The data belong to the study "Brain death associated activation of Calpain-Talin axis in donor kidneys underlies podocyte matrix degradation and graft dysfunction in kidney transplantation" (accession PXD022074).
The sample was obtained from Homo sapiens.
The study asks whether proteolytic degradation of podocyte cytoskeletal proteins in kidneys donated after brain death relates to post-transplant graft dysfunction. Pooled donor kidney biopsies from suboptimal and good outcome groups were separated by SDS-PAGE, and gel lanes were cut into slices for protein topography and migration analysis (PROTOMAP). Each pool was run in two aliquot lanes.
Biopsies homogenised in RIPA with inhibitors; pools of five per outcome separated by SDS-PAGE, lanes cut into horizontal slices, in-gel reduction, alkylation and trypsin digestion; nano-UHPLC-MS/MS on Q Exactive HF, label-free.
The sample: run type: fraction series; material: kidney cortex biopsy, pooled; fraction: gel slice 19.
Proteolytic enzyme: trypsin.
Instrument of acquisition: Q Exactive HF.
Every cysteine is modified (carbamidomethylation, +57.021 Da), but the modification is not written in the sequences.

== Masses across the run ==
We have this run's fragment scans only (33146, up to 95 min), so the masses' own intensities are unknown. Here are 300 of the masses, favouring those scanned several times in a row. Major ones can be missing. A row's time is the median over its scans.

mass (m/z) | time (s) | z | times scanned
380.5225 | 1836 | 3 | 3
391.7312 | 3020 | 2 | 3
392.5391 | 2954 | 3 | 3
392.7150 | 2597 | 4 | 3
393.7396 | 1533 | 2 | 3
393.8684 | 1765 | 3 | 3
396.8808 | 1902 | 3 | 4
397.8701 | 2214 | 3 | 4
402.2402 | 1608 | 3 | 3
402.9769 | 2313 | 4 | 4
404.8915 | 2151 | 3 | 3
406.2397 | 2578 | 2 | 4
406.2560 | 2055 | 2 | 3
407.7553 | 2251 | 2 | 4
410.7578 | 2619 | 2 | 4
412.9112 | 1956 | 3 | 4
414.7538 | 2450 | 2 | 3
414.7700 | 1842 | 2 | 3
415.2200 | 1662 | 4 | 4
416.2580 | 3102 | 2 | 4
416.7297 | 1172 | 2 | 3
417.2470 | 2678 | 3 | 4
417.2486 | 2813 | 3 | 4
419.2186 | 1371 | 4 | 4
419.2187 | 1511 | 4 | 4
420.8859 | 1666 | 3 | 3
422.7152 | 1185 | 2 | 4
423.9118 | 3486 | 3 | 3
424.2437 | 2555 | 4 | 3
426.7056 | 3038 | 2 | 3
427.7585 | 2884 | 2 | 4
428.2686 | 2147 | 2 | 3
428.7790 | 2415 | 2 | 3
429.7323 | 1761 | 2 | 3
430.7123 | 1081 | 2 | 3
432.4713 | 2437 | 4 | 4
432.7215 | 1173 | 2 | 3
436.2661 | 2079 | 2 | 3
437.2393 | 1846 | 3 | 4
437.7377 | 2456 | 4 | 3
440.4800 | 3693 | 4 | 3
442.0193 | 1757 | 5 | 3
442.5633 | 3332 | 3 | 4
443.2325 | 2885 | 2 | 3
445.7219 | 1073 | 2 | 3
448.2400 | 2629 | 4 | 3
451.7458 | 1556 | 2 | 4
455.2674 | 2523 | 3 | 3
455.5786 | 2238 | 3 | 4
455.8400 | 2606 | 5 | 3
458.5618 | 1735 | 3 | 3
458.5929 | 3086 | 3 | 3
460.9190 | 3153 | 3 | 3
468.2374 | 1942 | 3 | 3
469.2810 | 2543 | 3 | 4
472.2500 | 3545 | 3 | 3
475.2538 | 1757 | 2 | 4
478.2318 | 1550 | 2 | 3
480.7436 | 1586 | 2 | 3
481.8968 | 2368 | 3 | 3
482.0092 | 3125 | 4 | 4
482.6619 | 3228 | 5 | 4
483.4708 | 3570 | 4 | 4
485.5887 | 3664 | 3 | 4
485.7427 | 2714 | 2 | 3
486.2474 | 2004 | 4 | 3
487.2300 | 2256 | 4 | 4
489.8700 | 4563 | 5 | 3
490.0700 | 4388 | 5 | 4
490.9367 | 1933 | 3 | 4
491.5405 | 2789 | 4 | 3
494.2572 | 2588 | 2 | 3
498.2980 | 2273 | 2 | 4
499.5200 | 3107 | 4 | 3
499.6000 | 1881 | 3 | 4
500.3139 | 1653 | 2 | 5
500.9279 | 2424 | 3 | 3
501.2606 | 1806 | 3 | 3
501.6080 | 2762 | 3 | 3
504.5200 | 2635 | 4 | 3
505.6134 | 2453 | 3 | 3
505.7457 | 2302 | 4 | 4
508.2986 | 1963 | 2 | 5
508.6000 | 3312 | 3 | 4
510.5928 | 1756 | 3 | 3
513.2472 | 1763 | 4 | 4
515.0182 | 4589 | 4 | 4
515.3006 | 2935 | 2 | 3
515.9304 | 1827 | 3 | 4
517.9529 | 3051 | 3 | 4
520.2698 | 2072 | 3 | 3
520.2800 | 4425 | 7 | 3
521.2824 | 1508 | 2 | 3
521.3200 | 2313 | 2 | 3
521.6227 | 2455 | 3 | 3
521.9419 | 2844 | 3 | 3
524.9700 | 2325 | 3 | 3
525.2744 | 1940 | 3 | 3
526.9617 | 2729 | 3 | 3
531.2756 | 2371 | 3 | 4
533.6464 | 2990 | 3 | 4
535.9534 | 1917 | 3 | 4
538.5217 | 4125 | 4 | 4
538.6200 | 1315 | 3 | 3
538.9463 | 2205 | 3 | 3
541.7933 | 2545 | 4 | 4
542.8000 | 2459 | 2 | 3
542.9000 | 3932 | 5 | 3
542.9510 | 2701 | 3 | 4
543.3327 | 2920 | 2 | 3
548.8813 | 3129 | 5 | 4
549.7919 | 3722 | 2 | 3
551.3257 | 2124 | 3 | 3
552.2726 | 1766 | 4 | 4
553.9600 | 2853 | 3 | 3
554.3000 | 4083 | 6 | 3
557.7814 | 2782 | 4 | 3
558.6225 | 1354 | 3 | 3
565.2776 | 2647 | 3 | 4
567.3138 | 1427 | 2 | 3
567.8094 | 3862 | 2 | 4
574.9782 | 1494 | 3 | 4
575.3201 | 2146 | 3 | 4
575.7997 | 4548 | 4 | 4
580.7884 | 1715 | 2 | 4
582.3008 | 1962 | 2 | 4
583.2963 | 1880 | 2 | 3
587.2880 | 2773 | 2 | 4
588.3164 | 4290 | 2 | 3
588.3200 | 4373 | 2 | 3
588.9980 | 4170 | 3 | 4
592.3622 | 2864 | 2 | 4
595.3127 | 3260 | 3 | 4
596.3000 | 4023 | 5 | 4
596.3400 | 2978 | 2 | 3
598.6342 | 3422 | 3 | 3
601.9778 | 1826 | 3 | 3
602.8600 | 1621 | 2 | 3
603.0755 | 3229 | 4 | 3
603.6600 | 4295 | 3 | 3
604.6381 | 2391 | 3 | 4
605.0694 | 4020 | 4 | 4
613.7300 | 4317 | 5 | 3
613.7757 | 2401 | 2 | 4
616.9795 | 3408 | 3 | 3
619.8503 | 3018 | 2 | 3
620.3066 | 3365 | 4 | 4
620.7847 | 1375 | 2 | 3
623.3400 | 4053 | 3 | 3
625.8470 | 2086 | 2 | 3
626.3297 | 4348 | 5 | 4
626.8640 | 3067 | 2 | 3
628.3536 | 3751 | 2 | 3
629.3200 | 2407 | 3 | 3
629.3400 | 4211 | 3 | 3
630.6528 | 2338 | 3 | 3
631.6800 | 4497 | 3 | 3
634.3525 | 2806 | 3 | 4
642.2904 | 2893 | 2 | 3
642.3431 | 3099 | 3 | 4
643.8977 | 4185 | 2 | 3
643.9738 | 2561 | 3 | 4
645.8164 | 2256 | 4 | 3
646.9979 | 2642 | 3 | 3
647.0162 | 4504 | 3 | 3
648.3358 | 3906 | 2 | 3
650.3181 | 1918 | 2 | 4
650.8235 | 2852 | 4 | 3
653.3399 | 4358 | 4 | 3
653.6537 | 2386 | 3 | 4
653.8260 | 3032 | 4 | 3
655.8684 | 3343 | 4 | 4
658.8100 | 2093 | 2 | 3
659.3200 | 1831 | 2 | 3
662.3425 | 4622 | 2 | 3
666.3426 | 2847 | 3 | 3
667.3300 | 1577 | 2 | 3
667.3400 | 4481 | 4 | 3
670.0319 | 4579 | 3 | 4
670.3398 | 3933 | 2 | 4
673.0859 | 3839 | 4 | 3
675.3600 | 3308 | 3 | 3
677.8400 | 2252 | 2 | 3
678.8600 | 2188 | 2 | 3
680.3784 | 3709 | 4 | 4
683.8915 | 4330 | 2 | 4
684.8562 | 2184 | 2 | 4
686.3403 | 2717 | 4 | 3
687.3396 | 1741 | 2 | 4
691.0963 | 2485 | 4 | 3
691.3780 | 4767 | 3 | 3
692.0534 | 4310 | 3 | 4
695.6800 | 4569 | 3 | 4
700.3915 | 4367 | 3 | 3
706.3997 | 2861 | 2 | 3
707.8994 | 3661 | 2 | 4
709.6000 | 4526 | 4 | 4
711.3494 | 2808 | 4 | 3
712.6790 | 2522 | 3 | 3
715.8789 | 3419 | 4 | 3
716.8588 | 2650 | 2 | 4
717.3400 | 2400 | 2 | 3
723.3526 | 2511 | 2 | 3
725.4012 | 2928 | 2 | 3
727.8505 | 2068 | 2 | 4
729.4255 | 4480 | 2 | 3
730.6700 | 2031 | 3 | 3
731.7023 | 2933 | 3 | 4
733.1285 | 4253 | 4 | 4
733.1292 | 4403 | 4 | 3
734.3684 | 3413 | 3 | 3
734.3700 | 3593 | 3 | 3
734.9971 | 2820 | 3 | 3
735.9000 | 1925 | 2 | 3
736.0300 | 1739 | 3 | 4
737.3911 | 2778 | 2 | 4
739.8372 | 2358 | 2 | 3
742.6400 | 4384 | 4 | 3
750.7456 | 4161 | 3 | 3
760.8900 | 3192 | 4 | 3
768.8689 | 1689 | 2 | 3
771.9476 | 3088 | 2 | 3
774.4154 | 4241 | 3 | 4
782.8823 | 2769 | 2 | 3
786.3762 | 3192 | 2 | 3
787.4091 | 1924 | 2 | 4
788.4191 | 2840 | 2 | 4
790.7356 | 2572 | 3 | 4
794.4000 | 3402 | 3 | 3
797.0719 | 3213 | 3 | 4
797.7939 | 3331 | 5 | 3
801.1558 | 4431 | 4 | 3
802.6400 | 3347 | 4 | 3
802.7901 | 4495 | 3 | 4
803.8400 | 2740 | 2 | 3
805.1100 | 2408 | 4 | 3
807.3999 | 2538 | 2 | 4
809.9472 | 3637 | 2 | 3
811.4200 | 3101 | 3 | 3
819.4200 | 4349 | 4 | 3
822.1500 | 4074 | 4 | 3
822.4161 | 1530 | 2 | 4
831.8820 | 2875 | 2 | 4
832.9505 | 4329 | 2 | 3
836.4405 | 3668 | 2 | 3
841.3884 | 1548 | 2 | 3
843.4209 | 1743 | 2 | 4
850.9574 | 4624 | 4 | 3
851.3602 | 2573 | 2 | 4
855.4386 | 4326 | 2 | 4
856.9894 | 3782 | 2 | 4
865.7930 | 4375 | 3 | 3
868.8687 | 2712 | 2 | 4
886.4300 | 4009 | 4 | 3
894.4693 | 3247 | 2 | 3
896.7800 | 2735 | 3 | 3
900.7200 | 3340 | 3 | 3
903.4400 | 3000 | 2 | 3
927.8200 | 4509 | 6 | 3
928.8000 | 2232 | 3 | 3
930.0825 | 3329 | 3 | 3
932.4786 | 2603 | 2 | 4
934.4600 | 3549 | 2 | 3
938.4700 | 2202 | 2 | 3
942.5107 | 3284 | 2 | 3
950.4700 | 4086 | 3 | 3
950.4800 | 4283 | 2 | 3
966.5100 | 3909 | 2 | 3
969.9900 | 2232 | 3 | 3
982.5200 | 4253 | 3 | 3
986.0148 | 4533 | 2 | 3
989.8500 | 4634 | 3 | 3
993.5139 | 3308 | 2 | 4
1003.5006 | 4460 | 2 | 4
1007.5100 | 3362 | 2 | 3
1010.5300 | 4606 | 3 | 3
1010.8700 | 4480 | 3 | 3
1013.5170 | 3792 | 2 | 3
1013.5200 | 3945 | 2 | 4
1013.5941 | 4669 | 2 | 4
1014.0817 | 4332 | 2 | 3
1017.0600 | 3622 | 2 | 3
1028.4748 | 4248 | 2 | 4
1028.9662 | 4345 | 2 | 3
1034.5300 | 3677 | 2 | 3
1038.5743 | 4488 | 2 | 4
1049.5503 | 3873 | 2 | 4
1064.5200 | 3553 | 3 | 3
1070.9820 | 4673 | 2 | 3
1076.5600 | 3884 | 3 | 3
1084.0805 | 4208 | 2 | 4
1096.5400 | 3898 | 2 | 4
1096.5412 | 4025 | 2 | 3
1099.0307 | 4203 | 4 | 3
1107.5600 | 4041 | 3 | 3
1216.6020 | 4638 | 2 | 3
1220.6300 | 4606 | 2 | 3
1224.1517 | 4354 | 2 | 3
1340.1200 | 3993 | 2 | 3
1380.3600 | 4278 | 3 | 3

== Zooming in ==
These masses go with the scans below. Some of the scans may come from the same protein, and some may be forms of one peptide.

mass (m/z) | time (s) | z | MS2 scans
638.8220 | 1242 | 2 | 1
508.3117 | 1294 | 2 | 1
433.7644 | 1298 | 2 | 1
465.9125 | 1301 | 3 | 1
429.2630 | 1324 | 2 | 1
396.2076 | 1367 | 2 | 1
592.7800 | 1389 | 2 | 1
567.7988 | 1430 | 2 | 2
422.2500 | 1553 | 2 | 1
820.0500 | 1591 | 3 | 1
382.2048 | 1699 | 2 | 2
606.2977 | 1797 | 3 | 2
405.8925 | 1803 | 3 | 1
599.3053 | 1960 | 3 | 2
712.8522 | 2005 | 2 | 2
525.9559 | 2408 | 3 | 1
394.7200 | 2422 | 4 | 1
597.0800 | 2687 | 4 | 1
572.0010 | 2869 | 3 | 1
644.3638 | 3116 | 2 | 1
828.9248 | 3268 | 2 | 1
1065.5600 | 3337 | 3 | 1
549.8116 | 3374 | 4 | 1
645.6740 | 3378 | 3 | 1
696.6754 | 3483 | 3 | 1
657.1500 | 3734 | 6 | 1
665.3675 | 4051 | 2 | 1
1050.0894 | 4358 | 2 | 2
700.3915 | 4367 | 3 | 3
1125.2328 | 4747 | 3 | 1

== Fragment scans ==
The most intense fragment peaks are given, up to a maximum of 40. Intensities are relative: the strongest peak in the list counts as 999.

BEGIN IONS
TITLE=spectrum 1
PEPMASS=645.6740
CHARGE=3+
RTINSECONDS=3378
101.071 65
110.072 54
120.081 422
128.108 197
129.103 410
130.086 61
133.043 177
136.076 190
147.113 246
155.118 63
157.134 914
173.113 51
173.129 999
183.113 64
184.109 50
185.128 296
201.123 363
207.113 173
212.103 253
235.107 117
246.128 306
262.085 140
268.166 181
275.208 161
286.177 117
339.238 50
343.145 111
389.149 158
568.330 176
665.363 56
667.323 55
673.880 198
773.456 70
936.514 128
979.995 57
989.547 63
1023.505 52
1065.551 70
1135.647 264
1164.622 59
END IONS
Peaks accounted for: 120.08 immonium F | 129.10 y(1)-H2O | 130.09 y(1)-NH3 | 133.04 immonium C(cam) | 147.11 y(1) | 173.13 a(2) | 183.11 b(2)-H2O | 201.12 b(2) | 343.15 b(3)-H2O | 389.15 internal CID | 568.33 y(9) 2+ | 665.36 y(11)-NH3 2+ | 673.88 y(11) 2+ | 1135.65 y(9)
Call: VTCIDPNPNFEKFLIK (0.90)
Protein: Thiol S-methyltransferase TMT1A (TMT1A, Q9H8H3)

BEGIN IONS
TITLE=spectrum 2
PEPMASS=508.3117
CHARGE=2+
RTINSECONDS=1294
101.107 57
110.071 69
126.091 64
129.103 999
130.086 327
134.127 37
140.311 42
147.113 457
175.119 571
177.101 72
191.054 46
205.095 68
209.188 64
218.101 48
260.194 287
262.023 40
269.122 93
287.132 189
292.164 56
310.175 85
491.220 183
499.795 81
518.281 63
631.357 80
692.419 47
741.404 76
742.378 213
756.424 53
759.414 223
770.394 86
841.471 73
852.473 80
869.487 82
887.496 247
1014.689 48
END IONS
Peaks accounted for: 101.11 a(1) | 129.10 y(1)-H2O | 130.09 y(1)-NH3 | 147.11 y(1) | 260.19 y(2) | 499.80 precursor-NH3 2+ | 518.28 y(4) | 631.36 y(5) | 741.40 y(6)-H2O | 756.42 b(6) | 759.41 y(6) | 852.47 b(7)-NH3
Call: KKQIEELK (0.99)
Protein: Ubiquitin carboxyl-terminal hydrolase isozyme L1 (UCHL1, P09936)

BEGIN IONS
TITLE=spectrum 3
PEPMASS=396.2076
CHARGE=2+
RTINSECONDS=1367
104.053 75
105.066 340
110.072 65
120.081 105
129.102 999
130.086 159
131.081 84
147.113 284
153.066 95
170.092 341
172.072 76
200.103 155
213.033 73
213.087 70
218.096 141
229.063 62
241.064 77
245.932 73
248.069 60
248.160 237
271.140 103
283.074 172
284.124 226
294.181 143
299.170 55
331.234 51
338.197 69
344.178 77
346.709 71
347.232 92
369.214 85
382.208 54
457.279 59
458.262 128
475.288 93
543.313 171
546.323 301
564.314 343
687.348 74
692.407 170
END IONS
Peaks accounted for: 104.05 immonium M | 129.10 y(1)-H2O | 130.09 y(1)-NH3 | 147.11 y(1) | 218.10 a(2) | 229.06 b(2)-NH3 | 248.16 y(2) | 299.17 internal AQV | 347.23 y(3) | 457.28 y(4)-H2O | 458.26 y(4)-NH3 | 475.29 y(4) | 546.32 y(5)
Call: NMAQVTK (0.99)
Protein: Charged multivesicular body protein 1a (CHMP1A, Q9HD42)

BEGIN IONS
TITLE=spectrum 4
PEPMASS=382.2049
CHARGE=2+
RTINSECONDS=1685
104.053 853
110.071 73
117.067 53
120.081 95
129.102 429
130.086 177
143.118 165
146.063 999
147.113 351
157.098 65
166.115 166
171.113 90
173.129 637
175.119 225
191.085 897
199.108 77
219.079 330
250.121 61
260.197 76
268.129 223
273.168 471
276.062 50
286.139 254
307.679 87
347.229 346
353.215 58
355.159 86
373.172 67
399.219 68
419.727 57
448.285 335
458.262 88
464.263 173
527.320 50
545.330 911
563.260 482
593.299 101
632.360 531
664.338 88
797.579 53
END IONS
Peaks accounted for: 104.05 immonium M | 129.10 y(1)-H2O | 130.09 y(1)-NH3 | 147.11 y(1) | 171.11 internal PT-CO | 191.09 a(2) | 199.11 internal PT | 219.08 b(2) | 260.20 y(2) | 268.13 internal SPT-H2O | 273.17 y(5) 2+ | 286.14 internal SPT | 307.68 y(6)-H2O 2+ | 347.23 y(3) | 373.17 internal SPTS | 527.32 y(5)-H2O | 545.33 y(5) | 632.36 y(6)
Call: MSPTSLK (0.99)
Protein: 3-hydroxyisobutyryl-CoA hydrolase, mitochondrial (HIBCH, Q6NVY1)

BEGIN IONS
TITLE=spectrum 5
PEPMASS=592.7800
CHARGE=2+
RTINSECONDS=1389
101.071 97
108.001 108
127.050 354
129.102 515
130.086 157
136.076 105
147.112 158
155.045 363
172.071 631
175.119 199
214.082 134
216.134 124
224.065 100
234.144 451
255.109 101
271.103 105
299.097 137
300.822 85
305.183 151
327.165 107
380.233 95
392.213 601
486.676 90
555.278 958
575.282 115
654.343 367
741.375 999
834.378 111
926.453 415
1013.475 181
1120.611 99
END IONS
Peaks accounted for: 101.07 immonium Q | 129.10 y(1)-H2O | 130.09 y(1)-NH3 | 136.08 immonium Y | 147.11 y(1) | 155.05 b(2)-NH3 | 172.07 b(2) | 216.13 y(2)-H2O | 234.14 y(2) | 299.10 b(4)-NH3 | 305.18 y(3) | 392.21 y(4) | 555.28 y(5) | 654.34 y(6) | 741.38 y(7) | 926.45 y(9)
Call: GNSGQSVYSASK (0.99)
Protein: 3-oxoacyl-[acyl-carrier-protein] reductase (CBR4, Q8N4T8)

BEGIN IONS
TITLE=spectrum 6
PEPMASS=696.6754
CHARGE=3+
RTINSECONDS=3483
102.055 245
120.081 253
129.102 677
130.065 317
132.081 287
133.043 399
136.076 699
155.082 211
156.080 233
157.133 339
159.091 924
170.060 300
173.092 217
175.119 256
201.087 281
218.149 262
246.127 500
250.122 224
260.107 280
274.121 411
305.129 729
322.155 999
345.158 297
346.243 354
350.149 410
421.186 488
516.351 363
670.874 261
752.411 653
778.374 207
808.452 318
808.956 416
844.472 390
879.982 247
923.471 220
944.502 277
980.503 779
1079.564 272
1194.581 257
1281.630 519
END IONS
Peaks accounted for: 102.06 immonium E | 129.10 y(1)-H2O | 133.04 immonium C(cam) | 136.08 immonium Y | 159.09 immonium W | 218.15 y(2) | 246.13 internal IC-CO | 274.12 internal IC | 322.16 a(2) | 345.16 internal AIC | 346.24 y(3) | 350.15 b(2) | 421.19 b(3) | 516.35 y(5) | 808.45 y(7) | 923.47 y(8) | 980.50 y(9) | 1079.56 y(10) | 1194.58 y(11) | 1281.63 y(12)
Call: WYAICLSDVGDYEGIKAK (0.99)
Protein: Regulator of microtubule dynamics protein 1 (RMDN1, Q96DB5)

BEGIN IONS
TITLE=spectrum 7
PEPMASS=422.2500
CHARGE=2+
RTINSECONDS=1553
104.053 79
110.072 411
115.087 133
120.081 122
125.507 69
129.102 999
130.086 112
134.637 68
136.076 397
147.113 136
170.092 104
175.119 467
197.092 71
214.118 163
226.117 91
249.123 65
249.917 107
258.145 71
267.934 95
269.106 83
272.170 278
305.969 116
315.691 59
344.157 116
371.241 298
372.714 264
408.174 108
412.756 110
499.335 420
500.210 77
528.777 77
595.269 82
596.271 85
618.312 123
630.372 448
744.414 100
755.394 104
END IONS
Peaks accounted for: 104.05 immonium M | 175.12 y(1) | 197.09 b(2)-NH3 | 214.12 b(2) | 272.17 y(2) | 315.69 y(5) 2+ | 371.24 y(3) | 372.71 y(6) 2+ | 499.34 y(4) | 630.37 y(5) | 744.41 y(6)
Call: VNMKVPR (0.90)
Protein: Transmembrane protein 41B (TMEM41B, Q5BJD5)

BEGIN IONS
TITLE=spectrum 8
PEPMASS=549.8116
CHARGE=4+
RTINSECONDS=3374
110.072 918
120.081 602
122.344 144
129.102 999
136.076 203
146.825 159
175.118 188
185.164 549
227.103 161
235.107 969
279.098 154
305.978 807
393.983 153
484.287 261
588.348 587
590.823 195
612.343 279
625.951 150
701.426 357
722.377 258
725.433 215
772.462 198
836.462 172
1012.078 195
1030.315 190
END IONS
Peaks accounted for: 110.07 immonium H | 136.08 immonium Y | 175.12 y(1) | 484.29 b(4) | 588.35 y(5) | 590.82 y(10) 2+ | 612.34 b(5) | 701.43 y(6) | 725.43 b(6)
Call: LRVDQLKYDVQHLQTALR (0.90)
Protein: Golgi SNAP receptor complex member 2 (GOSR2, O14653)

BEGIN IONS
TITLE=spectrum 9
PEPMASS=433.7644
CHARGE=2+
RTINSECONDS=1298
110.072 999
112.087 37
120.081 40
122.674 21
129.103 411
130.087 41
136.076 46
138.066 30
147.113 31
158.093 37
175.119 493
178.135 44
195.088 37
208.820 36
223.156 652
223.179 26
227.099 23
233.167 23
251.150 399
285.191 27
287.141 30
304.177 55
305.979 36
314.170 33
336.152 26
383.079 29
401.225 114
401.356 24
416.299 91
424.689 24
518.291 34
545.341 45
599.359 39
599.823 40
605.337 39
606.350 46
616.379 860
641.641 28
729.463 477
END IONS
Peaks accounted for: 110.07 immonium H | 112.09 immonium R-NH3 | 158.09 y(1)-NH3 | 175.12 y(1) | 223.16 a(2) | 251.15 b(2) | 304.18 b(3)-H2O | 314.17 internal LAE | 416.30 y(3) | 545.34 y(4) | 616.38 y(5) | 729.46 y(6)
Call: HLAEIKR (0.99)
Protein: Tumor protein D52 (TPD52, P55327)

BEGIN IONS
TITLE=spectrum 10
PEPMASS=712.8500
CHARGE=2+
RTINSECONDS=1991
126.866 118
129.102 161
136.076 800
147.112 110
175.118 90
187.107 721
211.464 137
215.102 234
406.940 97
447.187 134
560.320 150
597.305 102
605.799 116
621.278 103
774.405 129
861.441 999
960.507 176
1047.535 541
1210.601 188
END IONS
Peaks accounted for: 136.08 immonium Y | 175.12 y(1) | 187.11 a(2) | 215.10 b(2) | 447.19 b(4)-H2O | 560.32 y(4) | 605.80 y(10) 2+ | 774.41 y(6) | 861.44 y(7) | 960.51 y(8) | 1047.54 y(9) | 1210.60 y(10)
Call: DVYSVSVDQKER (0.90)
Protein: Protein DPCD (DPCD, Q9BVM2)

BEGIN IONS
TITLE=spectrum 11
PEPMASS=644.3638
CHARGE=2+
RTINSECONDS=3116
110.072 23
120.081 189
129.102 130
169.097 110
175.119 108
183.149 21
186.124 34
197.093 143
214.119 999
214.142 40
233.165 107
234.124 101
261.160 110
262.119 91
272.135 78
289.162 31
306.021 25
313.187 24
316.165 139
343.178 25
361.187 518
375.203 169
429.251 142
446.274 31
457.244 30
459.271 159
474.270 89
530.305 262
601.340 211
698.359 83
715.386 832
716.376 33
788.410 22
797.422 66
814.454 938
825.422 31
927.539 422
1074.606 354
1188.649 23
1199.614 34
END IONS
Peaks accounted for: 120.08 immonium F | 175.12 y(1) | 186.12 a(2) | 197.09 b(2)-NH3 | 214.12 b(2) | 233.17 internal FL-CO | 234.12 internal NF-CO | 261.16 internal FL | 262.12 internal NF | 272.14 y(2)-NH3 | 289.16 y(2) | 313.19 internal AAGI | 343.18 b(3)-H2O | 361.19 b(3) | 375.20 internal NFL | 446.27 a(4) | 457.24 b(4)-NH3 | 459.27 y(4) | 474.27 b(4) | 530.31 y(5) | 601.34 y(6) | 698.36 y(7)-NH3 | 715.39 y(7) | 797.42 y(8)-NH3 | 814.45 y(8) | 927.54 y(9) | 1074.61 y(10) | 1188.65 y(11)
Call: VNFLVNAAGINR (0.99)
Protein: 3-oxoacyl-[acyl-carrier-protein] reductase (CBR4, Q8N4T8)

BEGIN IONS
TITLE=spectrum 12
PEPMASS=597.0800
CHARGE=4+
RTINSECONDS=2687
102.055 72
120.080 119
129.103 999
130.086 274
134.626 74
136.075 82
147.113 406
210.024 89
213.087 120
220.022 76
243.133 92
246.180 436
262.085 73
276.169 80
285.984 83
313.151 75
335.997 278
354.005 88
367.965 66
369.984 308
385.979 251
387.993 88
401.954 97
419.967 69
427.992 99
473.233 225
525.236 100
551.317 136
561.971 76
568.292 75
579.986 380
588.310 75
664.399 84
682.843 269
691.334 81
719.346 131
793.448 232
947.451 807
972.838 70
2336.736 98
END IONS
Peaks accounted for: none
Call: unassigned

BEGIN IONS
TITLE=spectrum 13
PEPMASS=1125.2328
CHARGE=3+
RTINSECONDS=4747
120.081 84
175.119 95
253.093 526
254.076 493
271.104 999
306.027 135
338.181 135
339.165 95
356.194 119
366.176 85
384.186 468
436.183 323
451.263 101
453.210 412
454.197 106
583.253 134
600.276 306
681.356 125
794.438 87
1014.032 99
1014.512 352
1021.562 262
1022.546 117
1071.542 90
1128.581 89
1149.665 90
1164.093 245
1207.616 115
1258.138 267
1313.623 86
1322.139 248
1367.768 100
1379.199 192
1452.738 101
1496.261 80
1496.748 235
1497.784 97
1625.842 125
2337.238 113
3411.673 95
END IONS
Peaks accounted for: 120.08 immonium F | 175.12 y(1) | 253.09 b(2)-H2O | 254.08 b(2)-NH3 | 271.10 b(2) | 338.18 y(2) | 356.19 a(3) | 366.18 b(3)-H2O | 384.19 b(3) | 451.26 y(3) | 453.21 b(4)-H2O | 454.20 b(4)-NH3 | 600.28 b(5)-H2O | 681.36 y(5) | 794.44 y(6) | 1014.03 y(17) 2+ | 1021.56 y(8) | 1071.54 y(18) 2+ | 1149.67 y(9) | 1313.62 y(23)-NH3 2+ | 1322.14 y(23) 2+ | 1367.77 y(11) | 1625.84 y(13)
Call: [Acetyl]-NNLSFIETSALDSTNVEEAFKNILTEIYR (0.85) or none of these (0.15)
Protein: Ras-related protein Rab-11B (RAB11B, Q15907)

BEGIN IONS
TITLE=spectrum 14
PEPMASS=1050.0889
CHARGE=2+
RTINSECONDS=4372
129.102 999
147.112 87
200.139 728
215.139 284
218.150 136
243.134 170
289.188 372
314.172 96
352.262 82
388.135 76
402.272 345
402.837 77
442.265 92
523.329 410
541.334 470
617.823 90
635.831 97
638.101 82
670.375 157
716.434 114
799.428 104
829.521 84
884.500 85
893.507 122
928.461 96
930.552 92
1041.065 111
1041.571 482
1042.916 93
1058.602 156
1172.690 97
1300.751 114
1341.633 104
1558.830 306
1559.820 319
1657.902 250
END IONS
Peaks accounted for: 129.10 y(1)-H2O | 147.11 y(1) | 200.14 y(2)-H2O | 215.14 a(2) | 218.15 y(2) | 243.13 b(2) | 289.19 y(3) | 314.17 b(3) | 388.14 internal EEE | 402.27 y(4) | 442.27 b(4) | 523.33 b(5)-H2O | 541.33 b(5) | 635.83 b(11) 2+ | 670.38 b(6) | 716.43 y(7) | 799.43 b(7) | 829.52 y(8) | 884.50 y(16)-H2O 2+ | 893.51 y(16) 2+ | 928.46 b(8) | 930.55 y(9) | 1041.07 precursor-H2O 2+ | 1041.57 precursor-NH3 2+ | 1300.75 y(12) | 1558.83 y(14) | 1559.82 y(14) isotope | 1657.90 y(15)
Call: ELAKVEEEIQTLSQVLAAK (0.99)
Protein: Tumor protein D52 (TPD52, P55327)

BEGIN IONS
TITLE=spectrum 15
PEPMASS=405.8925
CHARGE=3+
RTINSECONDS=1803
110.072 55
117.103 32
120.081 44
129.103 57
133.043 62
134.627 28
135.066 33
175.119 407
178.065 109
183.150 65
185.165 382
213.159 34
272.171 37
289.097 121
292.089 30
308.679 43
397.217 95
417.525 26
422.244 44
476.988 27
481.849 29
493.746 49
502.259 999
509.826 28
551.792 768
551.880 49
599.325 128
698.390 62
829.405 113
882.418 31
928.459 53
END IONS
Peaks accounted for: 133.04 immonium C(cam) | 175.12 y(1) | 185.17 a(2) | 213.16 b(2) | 289.10 internal CQ | 308.68 y(5) 2+ | 422.24 y(7) 2+ | 493.75 y(8)-NH3 2+ | 502.26 y(8) 2+ | 551.79 y(9) 2+ | 599.33 y(5)-NH3 | 698.39 y(6)-NH3
Call: IVCQVGRLDR (0.99)
Protein: Integrin alpha-V (ITGAV, P06756)

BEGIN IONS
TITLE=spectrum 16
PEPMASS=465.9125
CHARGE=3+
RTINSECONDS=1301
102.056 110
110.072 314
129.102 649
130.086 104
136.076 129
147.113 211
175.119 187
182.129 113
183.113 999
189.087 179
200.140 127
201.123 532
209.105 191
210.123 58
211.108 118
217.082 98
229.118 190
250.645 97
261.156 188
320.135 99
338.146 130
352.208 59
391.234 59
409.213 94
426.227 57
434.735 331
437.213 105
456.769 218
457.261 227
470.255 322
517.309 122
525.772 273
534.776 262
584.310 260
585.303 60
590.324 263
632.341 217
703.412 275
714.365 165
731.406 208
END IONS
Peaks accounted for: 102.06 a(1) | 110.07 immonium H | 129.10 y(1)-H2O | 130.09 y(1)-NH3 | 147.11 y(1) | 201.12 a(2) | 209.11 internal AH | 211.11 b(2)-H2O | 229.12 b(2) | 250.65 y(4)-NH3 2+ | 261.16 y(2) | 320.14 internal EAH-H2O | 338.15 internal EAH | 426.23 y(7)-NH3 2+ | 434.74 y(7) 2+ | 437.21 internal VEAH | 470.26 y(8) 2+ | 517.31 y(4) | 525.77 y(9)-H2O 2+ | 534.78 y(9) 2+ | 584.31 y(10) 2+ | 632.34 y(5) | 731.41 y(6)
Call: EVVEAHVDQKNK (0.99)
Protein: Glutamine amidotransferase-like class 1 domain-containing protein 3, mitochondrial (GATD3, P0DPI2)

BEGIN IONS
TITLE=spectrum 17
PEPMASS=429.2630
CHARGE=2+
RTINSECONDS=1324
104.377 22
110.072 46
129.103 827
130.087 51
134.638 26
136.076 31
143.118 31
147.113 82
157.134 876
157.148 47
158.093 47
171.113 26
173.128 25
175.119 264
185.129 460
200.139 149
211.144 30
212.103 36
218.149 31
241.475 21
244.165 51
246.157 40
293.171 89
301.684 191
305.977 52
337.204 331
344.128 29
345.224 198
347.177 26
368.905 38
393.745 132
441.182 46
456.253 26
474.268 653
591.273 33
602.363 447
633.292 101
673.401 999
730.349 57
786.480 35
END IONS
Peaks accounted for: 143.12 internal VA-CO | 157.13 a(2) | 158.09 y(1)-NH3 | 171.11 internal VA | 175.12 y(1) | 185.13 b(2) | 200.14 internal AK | 246.16 y(2) | 293.17 y(5)-NH3 2+ | 301.68 y(5) 2+ | 337.20 y(6) 2+ | 345.22 y(3) | 393.75 y(7) 2+ | 456.25 y(4)-H2O | 474.27 y(4) | 602.36 y(5) | 673.40 y(6) | 786.48 y(7)
Call: ALAKEVAR (0.99)
Protein: 3-oxoacyl-[acyl-carrier-protein] reductase (CBR4, Q8N4T8)

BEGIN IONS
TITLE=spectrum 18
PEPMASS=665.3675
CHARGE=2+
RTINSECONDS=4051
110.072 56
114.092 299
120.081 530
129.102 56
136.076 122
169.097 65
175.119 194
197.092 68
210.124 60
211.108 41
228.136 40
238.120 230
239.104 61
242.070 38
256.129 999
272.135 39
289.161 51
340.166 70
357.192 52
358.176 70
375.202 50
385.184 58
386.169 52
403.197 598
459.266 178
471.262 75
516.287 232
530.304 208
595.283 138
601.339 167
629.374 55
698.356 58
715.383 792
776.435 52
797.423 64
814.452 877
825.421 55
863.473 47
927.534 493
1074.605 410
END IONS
Compared with scan 11, this peptide measures about 42.01 Da heavier. The peaks in common include scan 11's y(2), y(4), y(5), y(6), y(7), y(8), y(9) and y(10). Moved by the same mass: scan 11's b(2) to 256.13, b(3) to 403.20.
Peaks accounted for: 114.09 a(1) | 120.08 immonium F | 175.12 y(1) | 228.14 a(2) | 238.12 b(2)-H2O | 239.10 b(2)-NH3 | 256.13 b(2) | 272.14 y(2)-NH3 | 289.16 y(2) | 375.20 a(3) | 385.18 b(3)-H2O | 386.17 b(3)-NH3 | 403.20 b(3) | 459.27 y(4) | 530.30 y(5) | 601.34 y(6) | 698.36 y(7)-NH3 | 715.38 y(7) | 797.42 y(8)-NH3 | 814.45 y(8) | 927.53 y(9) | 1074.61 y(10)
Call: [Acetyl]-VNFLVNAAGINR (0.70) or none of these (0.30)
Protein: 3-oxoacyl-[acyl-carrier-protein] reductase (CBR4, Q8N4T8), if the peptide is right

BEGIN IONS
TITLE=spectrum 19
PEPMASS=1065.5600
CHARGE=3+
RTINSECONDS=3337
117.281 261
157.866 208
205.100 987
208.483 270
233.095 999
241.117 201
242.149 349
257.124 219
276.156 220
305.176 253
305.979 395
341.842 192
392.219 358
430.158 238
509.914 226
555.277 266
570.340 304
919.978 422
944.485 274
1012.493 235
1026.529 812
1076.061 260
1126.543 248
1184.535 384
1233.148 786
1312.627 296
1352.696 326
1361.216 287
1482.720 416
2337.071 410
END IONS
Relative to scan 5, this peptide measures about 2010.11 Da heavier. The peaks in common include that scan's y(3), y(4) and y(5).
Peaks accounted for: 205.10 a(2) | 233.10 b(2) | 242.15 internal IQ | 257.12 internal QQ | 305.18 y(3) | 392.22 y(4) | 555.28 y(5) | 919.98 y(19) 2+ | 1026.53 y(21) 2+ | 1076.06 y(22) 2+ | 1126.54 b(11)-NH3 | 1184.54 y(12) | 1233.15 y(26) 2+ | 1312.63 y(13) | 1352.70 y(28)-NH3 2+ | 1361.22 y(28) 2+ | 1482.72 b(15)-H2O
Call: TMIQQQGGSIVNVGSIVGLKGNSGQSVYSASK (0.90)
Protein: 3-oxoacyl-[acyl-carrier-protein] reductase (CBR4, Q8N4T8)

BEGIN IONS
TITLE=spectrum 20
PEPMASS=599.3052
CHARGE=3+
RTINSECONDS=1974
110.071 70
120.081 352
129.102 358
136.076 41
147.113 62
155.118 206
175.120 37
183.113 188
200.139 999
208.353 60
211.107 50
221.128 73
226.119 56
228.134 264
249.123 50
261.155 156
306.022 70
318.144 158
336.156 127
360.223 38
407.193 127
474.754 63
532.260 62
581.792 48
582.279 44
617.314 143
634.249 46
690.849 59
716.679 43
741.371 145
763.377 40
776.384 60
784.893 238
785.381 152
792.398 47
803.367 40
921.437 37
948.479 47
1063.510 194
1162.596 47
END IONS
Peaks accounted for: 120.08 immonium F | 129.10 y(1)-H2O | 147.11 y(1) | 200.14 a(2) | 211.11 b(2)-NH3 | 221.13 internal TF-CO | 228.13 b(2) | 249.12 internal TF | 261.16 y(2) | 318.14 internal STF-H2O | 336.16 internal STF | 360.22 y(3) | 407.19 internal STFA | 474.75 y(8) 2+ | 532.26 y(9) 2+ | 581.79 y(10) 2+ | 617.31 y(11) 2+ | 690.85 y(12) 2+ | 741.37 y(13) 2+ | 763.38 y(6) | 776.38 y(14)-NH3 2+ | 784.89 y(14) 2+ | 948.48 y(8) | 1063.51 y(9) | 1162.60 y(10)
Call: NLSTFAVDGKDCKVNK (0.99)
Protein: Glutamine amidotransferase-like class 1 domain-containing protein 3, mitochondrial (GATD3, P0DPI2)

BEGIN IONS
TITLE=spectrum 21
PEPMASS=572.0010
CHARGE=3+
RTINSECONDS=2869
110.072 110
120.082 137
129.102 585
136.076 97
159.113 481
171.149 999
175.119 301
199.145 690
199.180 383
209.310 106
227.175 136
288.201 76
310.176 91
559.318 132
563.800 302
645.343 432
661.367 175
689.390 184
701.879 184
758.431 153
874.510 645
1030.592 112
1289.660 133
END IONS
Peaks accounted for: 171.15 a(2) | 175.12 y(1) | 199.15 b(2) | 199.18 internal LI-CO | 227.18 internal LI | 559.32 y(11) 2+ | 645.34 y(13) 2+ | 661.37 b(14)-H2O 2+ | 689.39 y(6) | 701.88 y(14) 2+ | 758.43 y(15) 2+ | 874.51 y(8) | 1030.59 y(10) | 1289.66 y(13)
Call: VVLIGDSGVGKSNLLSR (0.99)
Protein: Ras-related protein Rab-11B (RAB11B, Q15907) (or a close relative)

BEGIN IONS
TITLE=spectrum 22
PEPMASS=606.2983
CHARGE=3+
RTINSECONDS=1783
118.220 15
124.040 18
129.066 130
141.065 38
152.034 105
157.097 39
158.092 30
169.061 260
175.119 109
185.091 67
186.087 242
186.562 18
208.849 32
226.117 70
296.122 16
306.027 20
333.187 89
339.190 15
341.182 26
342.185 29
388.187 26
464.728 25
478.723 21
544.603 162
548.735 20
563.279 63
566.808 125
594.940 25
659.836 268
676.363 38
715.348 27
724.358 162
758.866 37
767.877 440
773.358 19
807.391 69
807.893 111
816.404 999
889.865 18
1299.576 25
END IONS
Peaks accounted for: 157.10 internal PS-CO | 158.09 a(2) | 169.06 b(2)-NH3 | 175.12 y(1) | 185.09 internal PS | 186.09 b(2) | 226.12 internal QP | 333.19 y(3) | 544.60 y(15) 3+ | 563.28 y(5) | 566.81 y(10) 2+ | 659.84 y(12) 2+ | 676.36 y(6) | 724.36 y(13) 2+ | 758.87 y(14)-H2O 2+ | 767.88 y(14) 2+ | 807.39 y(15)-H2O 2+ | 807.89 y(15)-NH3 2+ | 816.40 y(15) 2+
Call: GQPSEGESRNVLTESAR (0.99)
Protein: Glutamine amidotransferase-like class 1 domain-containing protein 3, mitochondrial (GATD3, P0DPI2)

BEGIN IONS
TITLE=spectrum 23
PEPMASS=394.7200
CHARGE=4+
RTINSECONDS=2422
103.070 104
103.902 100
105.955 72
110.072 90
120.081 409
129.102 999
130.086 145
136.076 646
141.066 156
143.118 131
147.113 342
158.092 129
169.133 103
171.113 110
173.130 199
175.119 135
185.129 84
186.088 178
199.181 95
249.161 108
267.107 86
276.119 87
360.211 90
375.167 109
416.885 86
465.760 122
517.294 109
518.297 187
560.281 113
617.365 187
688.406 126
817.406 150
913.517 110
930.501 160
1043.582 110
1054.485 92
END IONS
Peaks accounted for: 110.07 immonium H | 120.08 immonium F | 129.10 y(1)-H2O | 130.09 y(1)-NH3 | 136.08 immonium Y | 147.11 y(1) | 185.13 b(2) | 465.76 y(7) 2+ | 560.28 y(4) | 817.41 y(6) | 930.50 y(7) | 1043.58 y(8)
Call: IANAYIIKEHFEK (0.99)
Protein: Regulator of microtubule dynamics protein 1 (RMDN1, Q96DB5)

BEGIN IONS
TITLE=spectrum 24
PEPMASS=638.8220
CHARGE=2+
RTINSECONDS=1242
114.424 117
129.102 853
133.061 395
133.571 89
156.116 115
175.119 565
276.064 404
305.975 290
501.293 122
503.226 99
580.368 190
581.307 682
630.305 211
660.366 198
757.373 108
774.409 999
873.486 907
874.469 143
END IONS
Peaks accounted for: 175.12 y(1) | 276.06 b(2) | 501.29 y(8) 2+ | 503.23 b(4) | 581.31 y(9) 2+ | 630.31 precursor-NH3 2+ | 660.37 y(5) | 757.37 y(6)-NH3 | 774.41 y(6) | 873.49 y(7)
Call: DCKVNKEVER (0.99)
Protein: Glutamine amidotransferase-like class 1 domain-containing protein 3, mitochondrial (GATD3, P0DPI2)

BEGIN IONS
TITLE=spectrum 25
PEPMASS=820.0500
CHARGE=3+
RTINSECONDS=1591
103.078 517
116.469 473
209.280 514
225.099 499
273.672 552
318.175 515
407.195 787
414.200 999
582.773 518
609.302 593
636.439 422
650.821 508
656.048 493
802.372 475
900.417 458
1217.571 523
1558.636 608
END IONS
Peaks accounted for: none
Call: no reliable match

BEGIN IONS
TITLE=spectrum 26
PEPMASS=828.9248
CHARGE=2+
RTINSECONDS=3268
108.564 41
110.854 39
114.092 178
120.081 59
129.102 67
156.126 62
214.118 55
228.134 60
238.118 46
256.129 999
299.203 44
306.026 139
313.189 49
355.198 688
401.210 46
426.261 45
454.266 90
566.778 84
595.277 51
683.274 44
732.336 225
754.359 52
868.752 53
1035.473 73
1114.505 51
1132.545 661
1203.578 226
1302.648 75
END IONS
Peaks accounted for: 114.09 a(1) | 120.08 immonium F | 129.10 y(1)-H2O | 214.12 internal NV | 228.13 a(2) | 238.12 b(2)-H2O | 256.13 b(2) | 313.19 internal NVV | 355.20 b(3) | 454.27 b(4) | 566.78 y(10) 2+ | 595.28 y(5) | 732.34 y(6) | 1132.55 y(10) | 1203.58 y(11) | 1302.65 y(12)
Call: [Acetyl]-VNVVAPGFVHTDMTK (0.80) or none of these (0.20)
Protein: 3-oxoacyl-[acyl-carrier-protein] reductase (CBR4, Q8N4T8), if the peptide is right

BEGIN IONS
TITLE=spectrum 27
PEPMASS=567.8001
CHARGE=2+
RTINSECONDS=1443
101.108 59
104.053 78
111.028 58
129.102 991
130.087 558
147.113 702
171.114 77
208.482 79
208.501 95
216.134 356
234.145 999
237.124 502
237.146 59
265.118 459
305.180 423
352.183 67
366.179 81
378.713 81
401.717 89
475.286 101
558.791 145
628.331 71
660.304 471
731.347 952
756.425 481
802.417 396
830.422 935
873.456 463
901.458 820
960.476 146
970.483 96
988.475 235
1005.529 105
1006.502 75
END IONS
Peaks accounted for: 101.11 immonium K | 104.05 immonium M | 129.10 y(1)-H2O | 130.09 y(1)-NH3 | 147.11 y(1) | 171.11 internal AV | 216.13 y(2)-H2O | 234.15 y(2) | 305.18 y(3) | 366.18 b(7) 2+ | 475.29 y(5) | 558.79 precursor-H2O 2+ | 660.30 b(6) | 731.35 b(7) | 802.42 a(8) | 830.42 b(8) | 873.46 a(9) | 901.46 b(9) | 970.48 b(10)-H2O | 988.48 b(10)
Call: MASRVDAVASK (0.99)
Protein: Charged multivesicular body protein 1a (CHMP1A, Q9HD42)

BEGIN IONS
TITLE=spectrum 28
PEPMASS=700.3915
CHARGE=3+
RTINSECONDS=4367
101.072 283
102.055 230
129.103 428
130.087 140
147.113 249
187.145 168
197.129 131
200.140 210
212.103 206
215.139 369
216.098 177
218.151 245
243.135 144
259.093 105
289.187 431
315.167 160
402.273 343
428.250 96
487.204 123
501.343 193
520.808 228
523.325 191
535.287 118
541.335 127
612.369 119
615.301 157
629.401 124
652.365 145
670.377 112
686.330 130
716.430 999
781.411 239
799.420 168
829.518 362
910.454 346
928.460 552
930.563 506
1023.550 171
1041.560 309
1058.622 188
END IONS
The same neutral mass as scan 14, at another charge and at about the same time. Recurring here: scan 14's b(8), y(1), y(2), y(3), y(4), y(7), y(8) and y(9).
Peaks accounted for: 101.07 immonium Q | 102.06 a(1) | 129.10 y(1)-H2O | 130.09 y(1)-NH3 | 147.11 y(1) | 200.14 y(2)-H2O | 215.14 a(2) | 216.10 internal SQ | 218.15 y(2) | 243.14 b(2) | 259.09 internal EE | 289.19 y(3) | 315.17 internal SQV | 402.27 y(4) | 428.25 internal AKVE | 487.20 internal VEEE | 501.34 y(5) | 520.81 y(10)-H2O 2+ | 523.33 b(5)-H2O | 541.34 b(5) | 612.37 y(6)-NH3 | 629.40 y(6) | 652.37 b(6)-H2O | 670.38 b(6) | 716.43 y(7) | 781.41 b(7)-H2O | 799.42 b(7) | 829.52 y(8) | 910.45 b(8)-H2O | 928.46 b(8) | 930.56 y(9) | 1041.56 b(9) | 1058.62 y(10)
Call: ELAKVEEEIQTLSQVLAAK (0.99)
Protein: Tumor protein D52 (TPD52, P55327)

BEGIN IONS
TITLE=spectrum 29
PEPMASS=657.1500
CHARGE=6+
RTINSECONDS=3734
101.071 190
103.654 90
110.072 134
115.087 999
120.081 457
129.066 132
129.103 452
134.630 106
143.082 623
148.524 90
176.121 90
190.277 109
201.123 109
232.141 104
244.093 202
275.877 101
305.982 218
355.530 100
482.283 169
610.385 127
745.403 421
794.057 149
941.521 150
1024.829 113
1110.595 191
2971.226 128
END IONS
Peaks accounted for: 101.07 immonium Q | 110.07 immonium H | 115.09 a(2) | 120.08 immonium F | 129.07 internal AG | 143.08 b(2) | 232.14 y(2) | 244.09 internal AGD | 482.28 y(4) | 610.39 y(5) | 1024.83 y(26) 3+ | 1110.60 y(9)
Call: AAAGDLGGDHLAFSCDVAKEHDVQNTFEELEKHLGR picked at isotope +1 (0.50) or AAAGDLGGDHLAFSCDVAKEHDVQN[Deamidated]TFEELEKHLGR (0.05) or none of these (0.45)
Protein: 3-oxoacyl-[acyl-carrier-protein] reductase (CBR4, Q8N4T8), if the peptide is right

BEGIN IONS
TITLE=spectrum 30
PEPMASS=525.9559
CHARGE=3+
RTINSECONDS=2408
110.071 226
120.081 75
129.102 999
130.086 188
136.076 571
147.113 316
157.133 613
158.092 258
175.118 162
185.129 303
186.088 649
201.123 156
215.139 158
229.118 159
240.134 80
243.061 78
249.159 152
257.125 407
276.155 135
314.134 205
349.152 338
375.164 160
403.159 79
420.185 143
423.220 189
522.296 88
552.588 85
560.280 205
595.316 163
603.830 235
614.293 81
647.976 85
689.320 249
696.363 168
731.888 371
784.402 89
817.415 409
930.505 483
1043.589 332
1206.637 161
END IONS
The same neutral mass as scan 23, in a different charge state and at about the same time. Recurring here: that scan's b(2), y(1), y(4), y(6), y(7) and y(8).
Peaks accounted for: 110.07 immonium H | 120.08 immonium F | 129.10 y(1)-H2O | 130.09 y(1)-NH3 | 136.08 immonium Y | 147.11 y(1) | 157.13 a(2) | 158.09 internal AN-CO | 185.13 b(2) | 186.09 internal AN | 257.13 internal ANA | 276.16 y(2) | 349.15 internal NAY | 420.19 internal ANAY | 423.22 y(3) | 522.30 y(8) 2+ | 560.28 y(4) | 595.32 y(9)-NH3 2+ | 603.83 y(9) 2+ | 689.32 y(5) | 696.36 y(11) 2+ | 731.89 y(12) 2+ | 817.42 y(6) | 930.51 y(7) | 1043.59 y(8) | 1206.64 y(9)
Call: IANAYIIKEHFEK (0.99)
Protein: Regulator of microtubule dynamics protein 1 (RMDN1, Q96DB5)

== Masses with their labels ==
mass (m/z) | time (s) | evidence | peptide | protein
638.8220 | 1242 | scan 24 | DCKVNKEVER | GATD3
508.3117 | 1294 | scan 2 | KKQIEELK | UCHL1
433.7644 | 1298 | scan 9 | HLAEIKR | TPD52
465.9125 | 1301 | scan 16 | EVVEAHVDQKNK | GATD3
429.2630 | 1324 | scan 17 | ALAKEVAR | CBR4
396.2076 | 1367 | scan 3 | NMAQVTK | CHMP1A
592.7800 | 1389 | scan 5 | GNSGQSVYSASK | CBR4
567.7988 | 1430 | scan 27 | MASRVDAVASK | CHMP1A
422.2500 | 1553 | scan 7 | VNMKVPR | TMEM41B
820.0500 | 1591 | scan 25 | unknown | -
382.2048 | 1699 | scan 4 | MSPTSLK | HIBCH
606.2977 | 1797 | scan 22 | GQPSEGESRNVLTESAR | GATD3
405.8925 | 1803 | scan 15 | IVCQVGRLDR | ITGAV
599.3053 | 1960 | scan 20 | NLSTFAVDGKDCKVNK | GATD3
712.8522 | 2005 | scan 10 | DVYSVSVDQKER | DPCD
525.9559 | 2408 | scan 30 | IANAYIIKEHFEK | RMDN1
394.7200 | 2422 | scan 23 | IANAYIIKEHFEK | RMDN1
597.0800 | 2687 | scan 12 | unknown | -
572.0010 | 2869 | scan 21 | VVLIGDSGVGKSNLLSR | RAB11B (or a close relative)
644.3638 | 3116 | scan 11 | VNFLVNAAGINR | CBR4
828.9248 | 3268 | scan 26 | [Acetyl]-VNVVAPGFVHTDMTK (uncertain) | CBR4, if the peptide is right
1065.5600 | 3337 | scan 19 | TMIQQQGGSIVNVGSIVGLKGNSGQSVYSASK | CBR4
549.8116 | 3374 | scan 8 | LRVDQLKYDVQHLQTALR | GOSR2
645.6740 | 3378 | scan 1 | VTCIDPNPNFEKFLIK | TMT1A
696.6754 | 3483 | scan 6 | WYAICLSDVGDYEGIKAK | RMDN1
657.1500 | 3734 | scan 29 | AAAGDLGGDHLAFSCDVAKEHDVQNTFEELEKHLGR picked at isotope +1 (uncertain) | CBR4, if the peptide is right
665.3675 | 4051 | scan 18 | [Acetyl]-VNFLVNAAGINR (uncertain) | CBR4, if the peptide is right
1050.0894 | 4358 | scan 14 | ELAKVEEEIQTLSQVLAAK | TPD52
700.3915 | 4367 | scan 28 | ELAKVEEEIQTLSQVLAAK | TPD52
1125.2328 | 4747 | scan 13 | [Acetyl]-NNLSFIETSALDSTNVEEAFKNILTEIYR | RAB11B

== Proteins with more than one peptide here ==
- Scans 3 and 27: 2 peptides of Charged multivesicular body protein 1a (CHMP1A, Q9HD42). These scans cover residues 65-75 and 88-94 of its 196 residues.
- Scans 5, 11, 17 and 19: 4 peptides of 3-oxoacyl-[acyl-carrier-protein] reductase (CBR4, Q8N4T8). These scans cover residues 77-88, 121-152 and 161-168 of its 237 residues. Scans 18, 26 and 29 may belong here too.
- Scans 6, 23 and 30: 2 peptides of Regulator of microtubule dynamics protein 1 (RMDN1, Q96DB5). These scans cover residues 166-196 of its 314 residues.
- Scans 9, 14 and 28: 2 peptides of Tumor protein D52 (TPD52, P55327). These scans cover residues 82-100 and 103-109 of its 224 residues.
- Scans 13 and 21: 2 peptides of Ras-related protein Rab-11B (RAB11B, Q15907). These scans cover residues 14-30 and 146-174 of its 218 residues. 1 of the peptides could also come from a close relative.
- Scans 16, 20, 22 and 24: 4 peptides of Glutamine amidotransferase-like class 1 domain-containing protein 3, mitochondrial (GATD3, P0DPI2). These scans cover residues 95-111, 142-161 and 224-235 of its 268 residues.